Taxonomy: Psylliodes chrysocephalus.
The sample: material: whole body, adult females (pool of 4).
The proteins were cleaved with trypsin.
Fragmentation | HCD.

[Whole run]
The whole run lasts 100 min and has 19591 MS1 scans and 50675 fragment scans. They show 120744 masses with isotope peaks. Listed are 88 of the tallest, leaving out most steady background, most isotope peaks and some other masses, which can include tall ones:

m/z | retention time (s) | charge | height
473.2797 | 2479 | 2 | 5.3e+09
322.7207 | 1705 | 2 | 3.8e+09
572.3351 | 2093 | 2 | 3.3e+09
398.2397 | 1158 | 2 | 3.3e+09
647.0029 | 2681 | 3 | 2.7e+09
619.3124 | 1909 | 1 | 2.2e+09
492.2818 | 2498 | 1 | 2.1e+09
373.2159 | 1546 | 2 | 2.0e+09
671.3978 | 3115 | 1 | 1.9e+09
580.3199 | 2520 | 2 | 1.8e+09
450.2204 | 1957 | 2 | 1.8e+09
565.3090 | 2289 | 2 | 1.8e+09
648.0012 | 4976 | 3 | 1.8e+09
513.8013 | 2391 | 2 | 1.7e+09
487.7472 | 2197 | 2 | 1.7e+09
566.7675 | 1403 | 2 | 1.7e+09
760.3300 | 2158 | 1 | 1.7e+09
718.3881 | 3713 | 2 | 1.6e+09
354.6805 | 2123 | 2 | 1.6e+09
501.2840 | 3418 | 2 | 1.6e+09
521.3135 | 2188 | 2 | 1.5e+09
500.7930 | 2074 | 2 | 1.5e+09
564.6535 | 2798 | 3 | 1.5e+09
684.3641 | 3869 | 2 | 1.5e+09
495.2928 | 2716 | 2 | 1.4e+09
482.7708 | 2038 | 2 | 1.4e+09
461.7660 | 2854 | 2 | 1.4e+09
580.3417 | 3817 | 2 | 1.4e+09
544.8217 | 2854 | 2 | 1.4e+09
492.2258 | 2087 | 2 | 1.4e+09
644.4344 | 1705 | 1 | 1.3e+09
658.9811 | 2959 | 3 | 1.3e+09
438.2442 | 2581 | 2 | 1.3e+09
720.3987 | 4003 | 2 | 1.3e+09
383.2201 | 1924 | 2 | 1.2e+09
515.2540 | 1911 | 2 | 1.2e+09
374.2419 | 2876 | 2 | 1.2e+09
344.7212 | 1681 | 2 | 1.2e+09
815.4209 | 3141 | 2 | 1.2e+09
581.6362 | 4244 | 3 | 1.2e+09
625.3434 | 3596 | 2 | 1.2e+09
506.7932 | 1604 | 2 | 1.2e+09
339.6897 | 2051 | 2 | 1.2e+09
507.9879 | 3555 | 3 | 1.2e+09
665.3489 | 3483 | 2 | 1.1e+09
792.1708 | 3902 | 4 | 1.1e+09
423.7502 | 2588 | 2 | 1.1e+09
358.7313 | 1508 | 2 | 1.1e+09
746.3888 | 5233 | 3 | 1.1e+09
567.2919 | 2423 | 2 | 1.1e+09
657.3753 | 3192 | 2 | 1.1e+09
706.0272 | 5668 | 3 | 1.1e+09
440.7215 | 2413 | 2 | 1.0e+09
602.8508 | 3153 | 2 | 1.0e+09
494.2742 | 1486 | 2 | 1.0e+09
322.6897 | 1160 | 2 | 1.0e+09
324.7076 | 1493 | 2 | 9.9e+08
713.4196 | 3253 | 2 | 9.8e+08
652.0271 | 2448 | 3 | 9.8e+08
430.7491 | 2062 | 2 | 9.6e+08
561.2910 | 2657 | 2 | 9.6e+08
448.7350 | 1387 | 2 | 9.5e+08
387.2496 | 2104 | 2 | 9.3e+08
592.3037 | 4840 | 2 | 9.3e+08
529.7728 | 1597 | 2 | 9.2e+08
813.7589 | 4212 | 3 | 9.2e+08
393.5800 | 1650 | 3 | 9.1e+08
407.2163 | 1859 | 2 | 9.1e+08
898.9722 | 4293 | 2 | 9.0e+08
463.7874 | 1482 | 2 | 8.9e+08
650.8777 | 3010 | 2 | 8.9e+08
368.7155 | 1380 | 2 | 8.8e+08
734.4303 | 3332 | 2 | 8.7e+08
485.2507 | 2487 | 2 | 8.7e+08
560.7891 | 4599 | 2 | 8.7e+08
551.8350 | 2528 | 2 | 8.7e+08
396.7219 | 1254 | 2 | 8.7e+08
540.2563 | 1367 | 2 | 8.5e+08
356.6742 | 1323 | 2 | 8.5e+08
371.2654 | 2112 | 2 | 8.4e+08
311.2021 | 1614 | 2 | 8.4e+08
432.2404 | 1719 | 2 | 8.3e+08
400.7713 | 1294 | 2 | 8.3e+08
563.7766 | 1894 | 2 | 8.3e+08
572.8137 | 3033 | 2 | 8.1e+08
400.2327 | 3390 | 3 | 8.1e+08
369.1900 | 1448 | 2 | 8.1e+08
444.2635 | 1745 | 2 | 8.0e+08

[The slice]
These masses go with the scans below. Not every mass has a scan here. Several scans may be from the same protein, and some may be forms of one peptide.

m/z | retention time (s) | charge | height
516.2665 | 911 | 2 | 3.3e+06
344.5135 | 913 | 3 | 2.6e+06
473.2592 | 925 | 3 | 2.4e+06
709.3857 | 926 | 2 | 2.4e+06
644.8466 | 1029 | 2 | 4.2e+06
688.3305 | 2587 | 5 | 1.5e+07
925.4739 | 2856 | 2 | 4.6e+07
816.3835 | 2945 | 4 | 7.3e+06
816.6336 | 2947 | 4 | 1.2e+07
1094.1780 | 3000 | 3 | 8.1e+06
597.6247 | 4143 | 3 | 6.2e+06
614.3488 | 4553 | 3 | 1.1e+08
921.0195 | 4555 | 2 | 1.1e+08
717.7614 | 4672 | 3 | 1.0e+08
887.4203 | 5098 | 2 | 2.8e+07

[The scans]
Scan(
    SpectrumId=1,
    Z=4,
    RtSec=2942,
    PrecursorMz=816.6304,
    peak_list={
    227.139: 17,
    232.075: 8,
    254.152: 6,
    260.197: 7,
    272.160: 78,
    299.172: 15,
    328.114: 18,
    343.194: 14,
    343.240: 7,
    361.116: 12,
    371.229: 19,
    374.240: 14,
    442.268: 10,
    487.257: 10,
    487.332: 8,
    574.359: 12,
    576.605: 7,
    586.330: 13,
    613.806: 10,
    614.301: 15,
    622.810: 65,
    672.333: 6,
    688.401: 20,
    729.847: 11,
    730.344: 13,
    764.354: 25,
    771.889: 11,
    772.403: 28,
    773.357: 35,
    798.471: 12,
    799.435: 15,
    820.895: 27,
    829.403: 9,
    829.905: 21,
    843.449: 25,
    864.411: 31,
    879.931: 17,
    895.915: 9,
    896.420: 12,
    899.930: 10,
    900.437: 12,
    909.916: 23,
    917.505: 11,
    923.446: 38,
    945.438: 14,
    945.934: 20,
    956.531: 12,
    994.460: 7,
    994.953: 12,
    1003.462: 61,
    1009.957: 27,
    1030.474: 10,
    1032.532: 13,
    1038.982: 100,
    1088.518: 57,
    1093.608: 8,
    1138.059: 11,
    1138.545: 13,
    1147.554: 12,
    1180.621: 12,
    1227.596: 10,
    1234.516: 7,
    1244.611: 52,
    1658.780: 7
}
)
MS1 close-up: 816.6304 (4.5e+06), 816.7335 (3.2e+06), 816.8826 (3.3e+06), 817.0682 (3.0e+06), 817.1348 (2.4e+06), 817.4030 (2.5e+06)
Annotated peaks: 622.810 (y11++), 1244.611 (y11), 688.401 (y6), 945.934 (b17++), 328.114 (internal PDD), 799.435 (y7-NH3), 614.301 (y11-NH3++), 299.172 (b3), 374.240 (y3), 1032.532 (y9), 574.359 (y5), 1147.554 (y10), 361.116 (internal C(cam)AE), 917.505 (y8), 1227.596 (y11-NH3), 613.806 (y11-H2O++), 260.197 (y2)
Call: AVQLN(-nh3)FHDGHLEDSIC(cam)AEPDDTQNSLNIK (speculative)
Protein: Apolipophorin (PSYICH_LOCUS3168, A0A9P0CET2), if the peptide is right

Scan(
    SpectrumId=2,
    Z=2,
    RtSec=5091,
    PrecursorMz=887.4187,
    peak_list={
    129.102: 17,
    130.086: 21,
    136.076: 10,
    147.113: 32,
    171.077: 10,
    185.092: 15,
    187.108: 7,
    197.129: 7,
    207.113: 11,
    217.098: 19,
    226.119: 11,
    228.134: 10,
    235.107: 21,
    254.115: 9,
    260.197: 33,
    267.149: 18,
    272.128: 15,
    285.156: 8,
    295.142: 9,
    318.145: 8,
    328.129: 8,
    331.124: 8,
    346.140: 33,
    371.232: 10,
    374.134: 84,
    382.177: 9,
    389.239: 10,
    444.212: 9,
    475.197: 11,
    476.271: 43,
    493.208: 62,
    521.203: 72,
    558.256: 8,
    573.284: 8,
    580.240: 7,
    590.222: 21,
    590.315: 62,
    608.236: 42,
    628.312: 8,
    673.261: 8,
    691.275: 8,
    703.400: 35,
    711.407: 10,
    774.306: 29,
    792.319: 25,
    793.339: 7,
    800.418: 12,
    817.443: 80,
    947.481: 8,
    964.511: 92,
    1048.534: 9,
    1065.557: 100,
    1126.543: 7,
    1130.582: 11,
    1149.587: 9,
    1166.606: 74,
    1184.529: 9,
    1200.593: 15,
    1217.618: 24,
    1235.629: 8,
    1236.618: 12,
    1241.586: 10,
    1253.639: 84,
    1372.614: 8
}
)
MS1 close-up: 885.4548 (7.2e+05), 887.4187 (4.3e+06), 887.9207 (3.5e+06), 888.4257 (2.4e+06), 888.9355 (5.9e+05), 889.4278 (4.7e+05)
Annotated peaks: 1065.557 (y9), 964.511 (y8), 374.134 (b3), 1253.639 (y11), 817.443 (y7), 1166.606 (y10), 521.203 (b4), 493.208 (a4), 590.315 (y5), 476.271 (y4), 608.236 (b5), 703.400 (y6), 346.140 (a3), 260.197 (y2), 147.113 (y1), 792.319 (b7-H2O), 590.222 (b5-H2O), 235.107 (internal FS), 130.086 (y1-NH3), 217.098 (internal FS-H2O), 267.149 (internal FF-CO), 129.102 (y1-H2O), 800.418 (y7-NH3), 1236.618 (y11-NH3), 207.113 (internal FS-CO), 228.134 (internal NL), 389.239 (y3), 371.232 (y3-H2O), 1048.534 (y9-NH3), 1149.587 (y10-NH3), 444.212 (internal LNSE), 1184.529 (b10), 295.142 (internal FF), 382.177 (internal FFS), 691.275 (b6-H2O), 573.284 (y5-NH3), 947.481 (y8-NH3), 331.124 (internal NSE), 1235.629 (y11-H2O), 580.240 (a5)
Call: (pyro)-QDFFSTTFNLNSEIK (firm)
Protein: Apolipophorin (PSYICH_LOCUS3168, A0A9P0CET2)

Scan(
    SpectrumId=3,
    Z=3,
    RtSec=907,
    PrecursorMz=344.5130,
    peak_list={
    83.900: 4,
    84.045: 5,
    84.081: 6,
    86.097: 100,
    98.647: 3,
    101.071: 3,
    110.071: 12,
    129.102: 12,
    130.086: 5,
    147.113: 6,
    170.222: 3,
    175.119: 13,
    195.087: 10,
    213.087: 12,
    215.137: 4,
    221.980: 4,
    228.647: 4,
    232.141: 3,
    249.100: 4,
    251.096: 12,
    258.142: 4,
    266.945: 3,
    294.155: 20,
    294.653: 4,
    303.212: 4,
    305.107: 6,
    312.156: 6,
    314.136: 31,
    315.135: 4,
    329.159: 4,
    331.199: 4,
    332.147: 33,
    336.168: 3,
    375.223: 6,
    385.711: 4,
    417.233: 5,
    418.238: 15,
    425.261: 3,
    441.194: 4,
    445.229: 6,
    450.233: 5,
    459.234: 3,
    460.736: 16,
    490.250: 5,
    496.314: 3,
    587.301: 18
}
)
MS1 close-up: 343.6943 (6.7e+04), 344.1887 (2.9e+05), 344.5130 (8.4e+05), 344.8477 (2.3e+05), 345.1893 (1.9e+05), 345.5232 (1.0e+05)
Annotated peaks: 86.097 (imm(L/I)), 332.147 (b3), 314.136 (b3-H2O), 294.155 (y5++), 587.301 (y5), 129.102 (y1-H2O), 213.087 (internal PD), 110.071 (imm(H)), 195.087 (b2), 84.081 (imm(K-NH3)), 375.223 (y3), 312.156 (internal PDV), 445.229 (b4), 147.113 (y1), 417.233 (a4), 84.045 (imm(E-H2O)), 490.250 (y4), 130.086 (y1-NH3), 258.142 (y2-H2O), 329.159 (b6++), 441.194 (internal PDVE)
Call: HGHIPDVEK (firm)
Protein: Apolipophorin (PSYICH_LOCUS3168, A0A9P0CET2)

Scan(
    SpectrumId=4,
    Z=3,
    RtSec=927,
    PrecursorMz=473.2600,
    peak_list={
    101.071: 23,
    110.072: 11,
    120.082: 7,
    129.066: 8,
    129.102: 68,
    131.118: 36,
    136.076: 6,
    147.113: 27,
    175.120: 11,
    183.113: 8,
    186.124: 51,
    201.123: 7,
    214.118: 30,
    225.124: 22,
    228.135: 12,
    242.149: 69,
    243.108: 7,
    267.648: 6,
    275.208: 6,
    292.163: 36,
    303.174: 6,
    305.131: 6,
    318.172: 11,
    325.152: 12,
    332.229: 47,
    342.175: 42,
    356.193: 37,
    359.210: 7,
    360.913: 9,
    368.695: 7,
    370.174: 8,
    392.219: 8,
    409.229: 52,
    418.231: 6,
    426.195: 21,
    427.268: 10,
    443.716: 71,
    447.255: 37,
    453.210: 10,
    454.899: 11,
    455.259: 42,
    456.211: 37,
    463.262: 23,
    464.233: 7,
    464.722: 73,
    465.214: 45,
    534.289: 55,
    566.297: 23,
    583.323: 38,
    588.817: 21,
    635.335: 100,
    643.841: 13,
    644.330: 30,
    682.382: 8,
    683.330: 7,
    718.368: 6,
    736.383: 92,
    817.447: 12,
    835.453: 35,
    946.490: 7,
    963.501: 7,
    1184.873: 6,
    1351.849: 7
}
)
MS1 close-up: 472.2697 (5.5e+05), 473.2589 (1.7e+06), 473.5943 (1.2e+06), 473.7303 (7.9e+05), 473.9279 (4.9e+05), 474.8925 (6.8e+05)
Annotated peaks: 635.335 (y6), 736.383 (y7), 242.149 (b2), 129.102 (y1-H2O), 534.289 (y5), 409.229 (y8-H2O++), 186.124 (internal GK), 332.229 (y3), 342.175 (internal QNV), 455.259 (b4), 583.323 (b5), 356.193 (b3), 447.255 (y4), 835.453 (y8), 644.330 (y12-NH3++), 214.118 (internal NV), 147.113 (y1), 101.071 (imm(Q)), 566.297 (b5-NH3), 225.124 (b2-NH3), 588.817 (y11++), 643.841 (y12-H2O++), 817.447 (y8-H2O), 228.135 (internal VQ), 318.172 (y6++), 427.268 (a4), 183.113 (internal VT-H2O), 682.382 (b6), 946.490 (y9-NH3), 201.123 (internal VT), 243.108 (internal QN), 963.501 (y9), 368.695 (y7++), 418.231 (y8++), 275.208 (y2), 267.648 (y5++), 718.368 (y7-H2O)
Call: LQNVQVTTSN(deam)GKK (firm)
Protein: Apolipophorin (PSYICH_LOCUS3168, A0A9P0CET2)

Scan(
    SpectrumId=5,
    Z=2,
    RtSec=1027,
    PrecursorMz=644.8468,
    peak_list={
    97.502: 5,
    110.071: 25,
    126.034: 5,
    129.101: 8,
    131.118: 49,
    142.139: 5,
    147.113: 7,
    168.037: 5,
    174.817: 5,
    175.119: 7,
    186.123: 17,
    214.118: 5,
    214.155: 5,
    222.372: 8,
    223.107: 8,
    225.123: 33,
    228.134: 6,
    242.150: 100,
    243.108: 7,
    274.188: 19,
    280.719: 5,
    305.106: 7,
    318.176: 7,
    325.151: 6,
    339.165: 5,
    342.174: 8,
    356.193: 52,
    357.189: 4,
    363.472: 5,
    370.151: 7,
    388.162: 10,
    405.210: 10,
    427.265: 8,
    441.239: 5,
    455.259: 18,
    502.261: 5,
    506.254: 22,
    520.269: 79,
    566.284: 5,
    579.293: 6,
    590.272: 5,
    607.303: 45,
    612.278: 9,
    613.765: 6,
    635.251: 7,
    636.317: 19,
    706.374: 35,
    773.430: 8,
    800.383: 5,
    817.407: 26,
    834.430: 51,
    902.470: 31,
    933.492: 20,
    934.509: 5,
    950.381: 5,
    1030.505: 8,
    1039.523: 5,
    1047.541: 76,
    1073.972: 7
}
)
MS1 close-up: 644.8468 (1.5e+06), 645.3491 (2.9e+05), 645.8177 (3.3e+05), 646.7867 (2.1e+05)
Relative to scan 4, this peptide measures about 129.08 Da lighter. The peaks in common include that scan's b2, b3, b4 and y1. Shifted by that mass: that scan's y4 to 318.176 (y3 here), y5 to 405.210 (y4 here), y6 to 506.254 (y5 here), y7 to 607.303 (y6 here), y8 to 706.374 (y7 here).
Annotated peaks: 242.150 (b2), 1047.541 (y10), 356.193 (b3), 834.430 (y8), 607.303 (y6), 706.374 (y7), 225.123 (b2-NH3), 817.407 (y8-NH3), 506.254 (y5), 933.492 (y9), 455.259 (b4), 186.123 (y2-H2O), 405.210 (y4), 1030.505 (y10-NH3), 342.174 (internal QNV), 427.265 (a4), 129.101 (y1-H2O), 147.113 (y1), 318.176 (y3), 243.108 (internal QN), 228.134 (internal VQ), 579.293 (y11-H2O++), 214.118 (internal NV), 339.165 (b3-NH3), 214.155 (a2), 590.272 (y6-NH3), 566.284 (b5-NH3)
Call: LQNVQVTTSNGK (firm)
Protein: Apolipophorin (PSYICH_LOCUS3168, A0A9P0CET2)

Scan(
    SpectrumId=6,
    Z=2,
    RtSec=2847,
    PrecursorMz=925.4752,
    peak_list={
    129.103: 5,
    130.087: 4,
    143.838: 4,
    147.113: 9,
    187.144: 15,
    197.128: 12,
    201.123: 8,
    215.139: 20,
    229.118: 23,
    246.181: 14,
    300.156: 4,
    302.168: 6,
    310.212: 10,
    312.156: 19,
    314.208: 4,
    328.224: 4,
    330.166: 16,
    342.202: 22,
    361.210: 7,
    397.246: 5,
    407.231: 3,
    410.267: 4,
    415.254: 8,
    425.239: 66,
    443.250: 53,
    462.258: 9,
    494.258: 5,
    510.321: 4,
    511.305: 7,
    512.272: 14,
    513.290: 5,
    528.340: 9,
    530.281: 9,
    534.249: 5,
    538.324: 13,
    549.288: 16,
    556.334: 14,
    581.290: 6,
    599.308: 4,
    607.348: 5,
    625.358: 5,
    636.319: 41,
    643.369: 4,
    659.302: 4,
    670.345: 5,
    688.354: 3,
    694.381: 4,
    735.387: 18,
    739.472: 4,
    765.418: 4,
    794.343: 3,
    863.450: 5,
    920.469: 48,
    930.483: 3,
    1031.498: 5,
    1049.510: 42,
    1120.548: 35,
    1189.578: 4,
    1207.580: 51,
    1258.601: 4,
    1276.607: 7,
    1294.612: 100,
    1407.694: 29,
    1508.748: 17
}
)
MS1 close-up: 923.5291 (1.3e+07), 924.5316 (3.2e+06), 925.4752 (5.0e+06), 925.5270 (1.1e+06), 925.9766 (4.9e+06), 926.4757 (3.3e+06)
Annotated peaks: 1294.612 (y13), 425.239 (b4-H2O), 443.250 (b4), 1207.580 (y12), 920.469 (y9), 1049.510 (y10), 636.319 (y6), 1120.548 (y11), 1407.694 (y14), 229.118 (b2), 342.202 (b3), 215.139 (internal IT), 312.156 (internal DIT-H2O), 735.387 (y7), 1508.748 (y15), 330.166 (internal DIT), 549.288 (y5), 187.144 (internal IT-CO), 556.334 (b5), 246.181 (y2), 538.324 (b5-H2O), 197.128 (internal IT-H2O), 310.212 (internal ITL-H2O), 147.113 (y1), 528.340 (a5), 462.258 (y4), 201.123 (a2), 415.254 (a4), 1276.607 (y13-H2O), 361.210 (y3), 302.168 (internal TLS), 863.450 (y8), 625.358 (b6-H2O), 1031.498 (y10-H2O), 129.103 (y1-H2O), 643.369 (b6), 130.087 (y1-NH3), 314.208 (a3), 328.224 (internal ITL), 1189.578 (y12-H2O), 930.483 (b9)
Call: IDITLSSAEGQVSSTDVK (firm)
Protein: Apolipophorin (PSYICH_LOCUS3168, A0A9P0CET2)

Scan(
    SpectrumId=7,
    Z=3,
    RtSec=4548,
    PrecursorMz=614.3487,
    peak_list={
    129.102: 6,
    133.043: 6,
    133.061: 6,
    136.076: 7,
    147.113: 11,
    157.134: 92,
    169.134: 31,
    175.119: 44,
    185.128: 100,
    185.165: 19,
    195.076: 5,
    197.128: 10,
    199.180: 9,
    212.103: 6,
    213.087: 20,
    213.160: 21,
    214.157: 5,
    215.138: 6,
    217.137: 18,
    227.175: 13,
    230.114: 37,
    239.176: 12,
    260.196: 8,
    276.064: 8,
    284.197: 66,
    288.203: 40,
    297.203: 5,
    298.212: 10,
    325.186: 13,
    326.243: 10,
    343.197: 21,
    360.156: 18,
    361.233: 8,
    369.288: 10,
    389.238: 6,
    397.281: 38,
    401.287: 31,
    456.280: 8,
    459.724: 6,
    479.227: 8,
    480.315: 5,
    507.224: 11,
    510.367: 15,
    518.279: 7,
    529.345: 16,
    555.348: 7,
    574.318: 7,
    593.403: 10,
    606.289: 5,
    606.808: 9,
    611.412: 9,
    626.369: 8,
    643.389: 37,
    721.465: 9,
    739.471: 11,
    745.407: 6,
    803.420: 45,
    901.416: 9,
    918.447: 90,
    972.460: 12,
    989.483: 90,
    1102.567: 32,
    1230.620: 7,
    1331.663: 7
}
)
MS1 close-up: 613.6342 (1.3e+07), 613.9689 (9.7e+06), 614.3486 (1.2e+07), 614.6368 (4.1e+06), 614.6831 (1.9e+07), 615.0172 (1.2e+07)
Annotated peaks: 185.128 (b2), 157.134 (a2), 989.483 (y8), 918.447 (y7), 284.197 (b3), 803.420 (y6), 175.119 (y1), 288.203 (y2), 397.281 (b4), 643.389 (y5), 230.114 (internal TQ), 1102.567 (y9), 401.287 (y3), 213.160 (internal LV), 343.197 (internal LTQ), 185.165 (internal LV-CO), 529.345 (y4), 510.367 (b5), 227.175 (internal LL), 325.186 (internal LTQ-H2O), 972.460 (y8-NH3), 739.471 (b7), 369.288 (a4), 326.243 (internal LVL), 593.403 (b6-H2O), 197.128 (internal LT-H2O), 199.180 (internal LL-CO), 606.808 (y10-H2O++), 611.412 (b6), 721.465 (b7-H2O), 901.416 (y7-NH3), 456.280 (internal LLTQ), 276.064 (internal DC(cam)), 1331.663 (y11), 1230.620 (y10), 459.724 (y7++), 133.043 (imm(C(cam))), 212.103 (internal TQ-H2O), 215.138 (internal LT)
Call: ALVLLTQLADC(cam)NQLLR (firm)
Protein: Apolipophorin (PSYICH_LOCUS3168, A0A9P0CET2)

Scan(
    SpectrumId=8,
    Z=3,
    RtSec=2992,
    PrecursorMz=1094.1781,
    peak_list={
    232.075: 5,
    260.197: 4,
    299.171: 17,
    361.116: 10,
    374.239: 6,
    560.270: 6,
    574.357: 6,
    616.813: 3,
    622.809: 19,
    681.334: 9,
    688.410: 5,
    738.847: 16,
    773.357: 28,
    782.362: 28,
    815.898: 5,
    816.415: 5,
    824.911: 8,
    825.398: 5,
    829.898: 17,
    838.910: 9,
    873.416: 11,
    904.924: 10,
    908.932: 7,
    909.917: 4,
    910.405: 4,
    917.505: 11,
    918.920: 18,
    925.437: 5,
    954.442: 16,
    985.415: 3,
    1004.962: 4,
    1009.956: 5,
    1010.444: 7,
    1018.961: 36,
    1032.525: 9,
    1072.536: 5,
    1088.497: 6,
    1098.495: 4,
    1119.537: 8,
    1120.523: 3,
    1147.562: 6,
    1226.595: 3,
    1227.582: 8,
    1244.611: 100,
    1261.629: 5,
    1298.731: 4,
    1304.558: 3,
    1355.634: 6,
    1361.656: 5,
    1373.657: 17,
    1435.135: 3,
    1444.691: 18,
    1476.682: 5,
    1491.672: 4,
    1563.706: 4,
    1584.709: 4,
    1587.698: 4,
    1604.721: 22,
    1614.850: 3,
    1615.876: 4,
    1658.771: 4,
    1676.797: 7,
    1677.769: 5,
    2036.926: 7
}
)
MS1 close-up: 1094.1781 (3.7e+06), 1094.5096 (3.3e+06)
Annotated peaks: 1244.611 (y11), 1018.961 (b18++), 773.357 (b14-H2O++), 782.362 (b14++), 1604.721 (y14), 622.809 (y11++), 1444.691 (y13), 918.920 (b16++), 1373.657 (y12), 829.898 (b15-H2O++), 299.171 (b3), 954.442 (b17++), 738.847 (b13++), 917.505 (y8), 361.116 (internal C(cam)AE), 681.334 (b12++), 1032.525 (y9), 838.910 (b15++), 1119.537 (b10), 1227.582 (y11-NH3), 1676.797 (b15), 1010.444 (b18-NH3++), 2036.926 (b18), 574.357 (y5), 1355.634 (y12-H2O), 1088.497 (p-NH3+++), 560.270 (b10++), 1147.562 (y10), 374.239 (y3), 1476.682 (b13), 1361.656 (b12), 232.075 (internal C(cam)A), 1009.956 (b18-H2O++), 910.405 (b16-NH3++), 1491.672 (y26++), 1658.771 (b15-H2O), 1563.706 (b14), 1587.698 (y14-NH3), 260.197 (y2), 909.917 (b16-H2O++), 616.813 (b11++), 1435.135 (y25++), 1226.595 (y11-H2O)
Call: AVQLNFHDGHLEDSIC(cam)AEPDDTQNSLNIK (firm)
Protein: Apolipophorin (PSYICH_LOCUS3168, A0A9P0CET2)

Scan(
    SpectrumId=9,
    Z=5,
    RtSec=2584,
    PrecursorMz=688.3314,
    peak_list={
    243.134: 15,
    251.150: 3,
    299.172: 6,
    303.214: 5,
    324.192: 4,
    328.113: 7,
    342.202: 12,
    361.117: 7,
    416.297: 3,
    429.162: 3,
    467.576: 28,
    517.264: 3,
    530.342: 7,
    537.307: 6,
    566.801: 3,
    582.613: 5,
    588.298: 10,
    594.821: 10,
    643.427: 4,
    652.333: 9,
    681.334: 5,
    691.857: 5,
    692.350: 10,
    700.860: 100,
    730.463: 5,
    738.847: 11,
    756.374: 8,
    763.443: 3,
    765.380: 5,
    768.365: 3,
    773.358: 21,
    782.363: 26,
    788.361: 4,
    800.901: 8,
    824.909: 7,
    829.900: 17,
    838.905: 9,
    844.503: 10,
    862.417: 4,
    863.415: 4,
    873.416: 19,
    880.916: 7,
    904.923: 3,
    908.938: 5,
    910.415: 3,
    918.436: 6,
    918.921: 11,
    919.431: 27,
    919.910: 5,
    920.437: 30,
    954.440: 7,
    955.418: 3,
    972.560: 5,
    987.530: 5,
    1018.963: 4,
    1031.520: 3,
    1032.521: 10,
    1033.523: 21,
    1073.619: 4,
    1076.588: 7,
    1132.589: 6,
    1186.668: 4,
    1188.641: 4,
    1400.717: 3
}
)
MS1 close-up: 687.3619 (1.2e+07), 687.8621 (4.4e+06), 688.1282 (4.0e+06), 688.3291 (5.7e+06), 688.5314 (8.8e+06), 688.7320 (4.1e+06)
Annotated peaks: 700.860 (y12++), 467.576 (y12+++), 782.363 (b14++), 829.900 (b15-H2O++), 243.134 (internal LE), 918.921 (b16++), 738.847 (b13++), 594.821 (y10++), 692.350 (y12-NH3++), 844.503 (y7), 838.905 (b15++), 652.333 (y11++), 800.901 (y14++), 756.374 (y13-H2O++), 880.916 (y15++), 361.117 (internal C(cam)AE), 530.342 (y4), 328.113 (internal PDD), 954.440 (b17++), 299.172 (b3), 537.307 (y9++), 691.857 (y12-H2O++), 681.334 (b12++), 730.463 (y6), 303.214 (y2), 972.560 (y8), 765.380 (y13++), 643.427 (y5), 1018.963 (b18++), 1188.641 (y10), 1400.717 (y12), 429.162 (internal PDDT), 910.415 (b16-NH3++), 251.150 (internal HL), 416.297 (y3)
Call: AVQLNFHDGHLEDSIC(cam)AEPDDTQNSLNIKR picked at isotope +1 (firm)
Protein: Apolipophorin (PSYICH_LOCUS3168, A0A9P0CET2)

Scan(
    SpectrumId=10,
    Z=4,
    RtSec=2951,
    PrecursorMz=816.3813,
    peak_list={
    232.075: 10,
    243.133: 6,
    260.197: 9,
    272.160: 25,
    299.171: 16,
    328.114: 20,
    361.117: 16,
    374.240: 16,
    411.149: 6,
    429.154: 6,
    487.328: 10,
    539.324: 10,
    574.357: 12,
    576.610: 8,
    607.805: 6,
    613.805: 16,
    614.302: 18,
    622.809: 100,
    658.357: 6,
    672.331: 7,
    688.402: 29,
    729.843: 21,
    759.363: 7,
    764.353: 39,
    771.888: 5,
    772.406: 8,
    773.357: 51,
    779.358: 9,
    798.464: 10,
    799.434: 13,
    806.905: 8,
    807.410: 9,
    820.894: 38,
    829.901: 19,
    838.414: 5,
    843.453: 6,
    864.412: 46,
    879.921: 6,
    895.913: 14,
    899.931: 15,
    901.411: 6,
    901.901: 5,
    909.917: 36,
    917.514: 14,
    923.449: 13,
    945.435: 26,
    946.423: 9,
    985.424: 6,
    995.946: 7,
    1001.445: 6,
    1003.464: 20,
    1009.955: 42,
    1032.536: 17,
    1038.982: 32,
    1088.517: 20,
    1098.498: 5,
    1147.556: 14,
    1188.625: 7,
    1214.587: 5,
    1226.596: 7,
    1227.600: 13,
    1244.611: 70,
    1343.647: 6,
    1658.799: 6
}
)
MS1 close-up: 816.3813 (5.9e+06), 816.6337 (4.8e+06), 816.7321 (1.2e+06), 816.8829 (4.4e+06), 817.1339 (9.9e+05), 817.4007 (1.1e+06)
Relative to scan 8, this peptide measures about 18.02 Da lighter. Recurring here: scan 8's y2, y3, y5, y8, y9, y10, y11 and y11++. Shifted by that mass, divided by the ion's charge: that scan's b11++ to 607.805, b12 to 1343.647, b12++ to 672.331, b13++ to 729.843, b14++ to 773.357.
Annotated peaks: 622.809 (y11++), 1244.611 (y11), 773.357 (b14++), 1009.955 (b18++), 764.353 (b14-H2O++), 820.894 (b15-H2O++), 909.917 (b16++), 688.402 (y6), 945.435 (b17++), 729.843 (b13++), 328.114 (internal PDD), 829.901 (b15++), 614.302 (y11-NH3++), 1032.536 (y9), 299.171 (b3), 613.805 (y11-H2O++), 374.240 (y3), 361.117 (internal C(cam)AE), 917.514 (y8), 1147.556 (y10), 799.434 (y7-NH3), 1227.600 (y11-NH3), 574.357 (y5), 487.328 (y4), 232.075 (internal C(cam)A), 260.197 (y2), 672.331 (b12++), 1226.596 (y11-H2O), 1658.799 (b15), 901.411 (b16-NH3++), 243.133 (internal LE), 1001.445 (b18-NH3++), 1343.647 (b12), 607.805 (b11++)
Call: AVQLNFHD(-h2o)GHLEDSIC(cam)AEPDDTQNSLNIK (fair)
Protein: Apolipophorin (PSYICH_LOCUS3168, A0A9P0CET2), if the peptide is right

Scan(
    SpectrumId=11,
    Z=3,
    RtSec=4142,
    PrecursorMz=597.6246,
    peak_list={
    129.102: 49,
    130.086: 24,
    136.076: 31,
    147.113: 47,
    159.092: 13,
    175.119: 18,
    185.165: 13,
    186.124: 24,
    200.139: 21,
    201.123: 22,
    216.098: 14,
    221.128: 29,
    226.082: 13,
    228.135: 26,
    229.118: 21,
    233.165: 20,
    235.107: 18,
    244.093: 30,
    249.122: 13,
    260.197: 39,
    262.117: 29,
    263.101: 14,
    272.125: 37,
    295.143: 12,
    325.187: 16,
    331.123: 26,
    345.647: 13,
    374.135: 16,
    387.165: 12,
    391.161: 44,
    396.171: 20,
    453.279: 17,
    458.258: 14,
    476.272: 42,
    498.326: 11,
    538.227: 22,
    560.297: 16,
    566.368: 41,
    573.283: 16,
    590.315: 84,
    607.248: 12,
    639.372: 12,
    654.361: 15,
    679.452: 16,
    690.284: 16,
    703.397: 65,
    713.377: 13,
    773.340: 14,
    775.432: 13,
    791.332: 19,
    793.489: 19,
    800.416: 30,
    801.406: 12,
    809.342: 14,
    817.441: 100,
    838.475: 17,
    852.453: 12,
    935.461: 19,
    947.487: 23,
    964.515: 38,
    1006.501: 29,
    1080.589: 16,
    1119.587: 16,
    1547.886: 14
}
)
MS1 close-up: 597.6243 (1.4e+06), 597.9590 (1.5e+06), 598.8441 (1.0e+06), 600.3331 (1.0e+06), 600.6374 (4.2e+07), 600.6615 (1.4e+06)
Against scan 2, this peptide measures about 17.03 Da heavier. Recurring here: scan 2's y1, y2, y4, y5, y6, y7 and y8. Shifted by that mass: scan 2's b3 to 391.161, b4 to 538.227.
Annotated peaks: 817.441 (y7), 590.315 (y5), 703.397 (y6), 129.102 (y1-H2O), 147.113 (y1), 391.161 (b3), 476.272 (y4), 260.197 (y2), 964.515 (y8), 244.093 (b2), 800.416 (y7-NH3), 262.117 (internal FN), 221.128 (internal TF-CO), 228.135 (internal NL), 331.123 (internal NSE), 130.086 (y1-NH3), 947.487 (y8-NH3), 538.227 (b4), 200.139 (internal NL-CO), 235.107 (internal FS), 573.283 (y5-NH3), 374.135 (b3-NH3), 809.342 (b7-H2O), 263.101 (internal DF), 216.098 (a2), 458.258 (y4-H2O), 249.122 (internal TF), 226.082 (b2-H2O), 295.143 (internal FF), 607.248 (b5-H2O)
Call: QDFFSTTFNLNSEIK (firm)
Protein: Apolipophorin (PSYICH_LOCUS3168, A0A9P0CET2)

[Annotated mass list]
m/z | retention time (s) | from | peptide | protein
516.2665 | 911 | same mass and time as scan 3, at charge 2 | HGHIPDVEK | Apolipophorin (A0A9P0CET2)
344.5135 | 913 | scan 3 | HGHIPDVEK | Apolipophorin (A0A9P0CET2)
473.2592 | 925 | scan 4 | LQNVQVTTSN(deam)GKK | Apolipophorin (A0A9P0CET2)
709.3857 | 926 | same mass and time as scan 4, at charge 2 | LQNVQVTTSN(deam)GKK | Apolipophorin (A0A9P0CET2)
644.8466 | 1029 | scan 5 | LQNVQVTTSNGK | Apolipophorin (A0A9P0CET2)
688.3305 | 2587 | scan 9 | AVQLNFHDGHLEDSIC(cam)AEPDDTQNSLNIKR picked at isotope +1 | Apolipophorin (A0A9P0CET2)
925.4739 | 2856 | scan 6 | IDITLSSAEGQVSSTDVK | Apolipophorin (A0A9P0CET2)
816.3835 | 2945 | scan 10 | AVQLNFHD(-h2o)GHLEDSIC(cam)AEPDDTQNSLNIK (uncertain) | Apolipophorin (A0A9P0CET2), if the peptide is right
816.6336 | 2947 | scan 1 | AVQLN(-nh3)FHDGHLEDSIC(cam)AEPDDTQNSLNIK (only a guess) | Apolipophorin (A0A9P0CET2), if the peptide is right
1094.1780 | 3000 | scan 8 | AVQLNFHDGHLEDSIC(cam)AEPDDTQNSLNIK | Apolipophorin (A0A9P0CET2)
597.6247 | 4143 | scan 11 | QDFFSTTFNLNSEIK | Apolipophorin (A0A9P0CET2)
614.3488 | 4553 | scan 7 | ALVLLTQLADC(cam)NQLLR | Apolipophorin (A0A9P0CET2)
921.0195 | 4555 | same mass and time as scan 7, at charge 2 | ALVLLTQLADC(cam)NQLLR | Apolipophorin (A0A9P0CET2)
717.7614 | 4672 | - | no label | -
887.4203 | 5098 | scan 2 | (pyro)-QDFFSTTFNLNSEIK | Apolipophorin (A0A9P0CET2)

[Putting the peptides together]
- Scans 2, 3, 4, 5, 6, 7, 8, 9 and 11: 8 peptides of Apolipophorin (PSYICH_LOCUS3168, A0A9P0CET2). These scans cover residues 55-140 and 194-208 of its 3356 residues. Scans 1 and 10 may belong here too.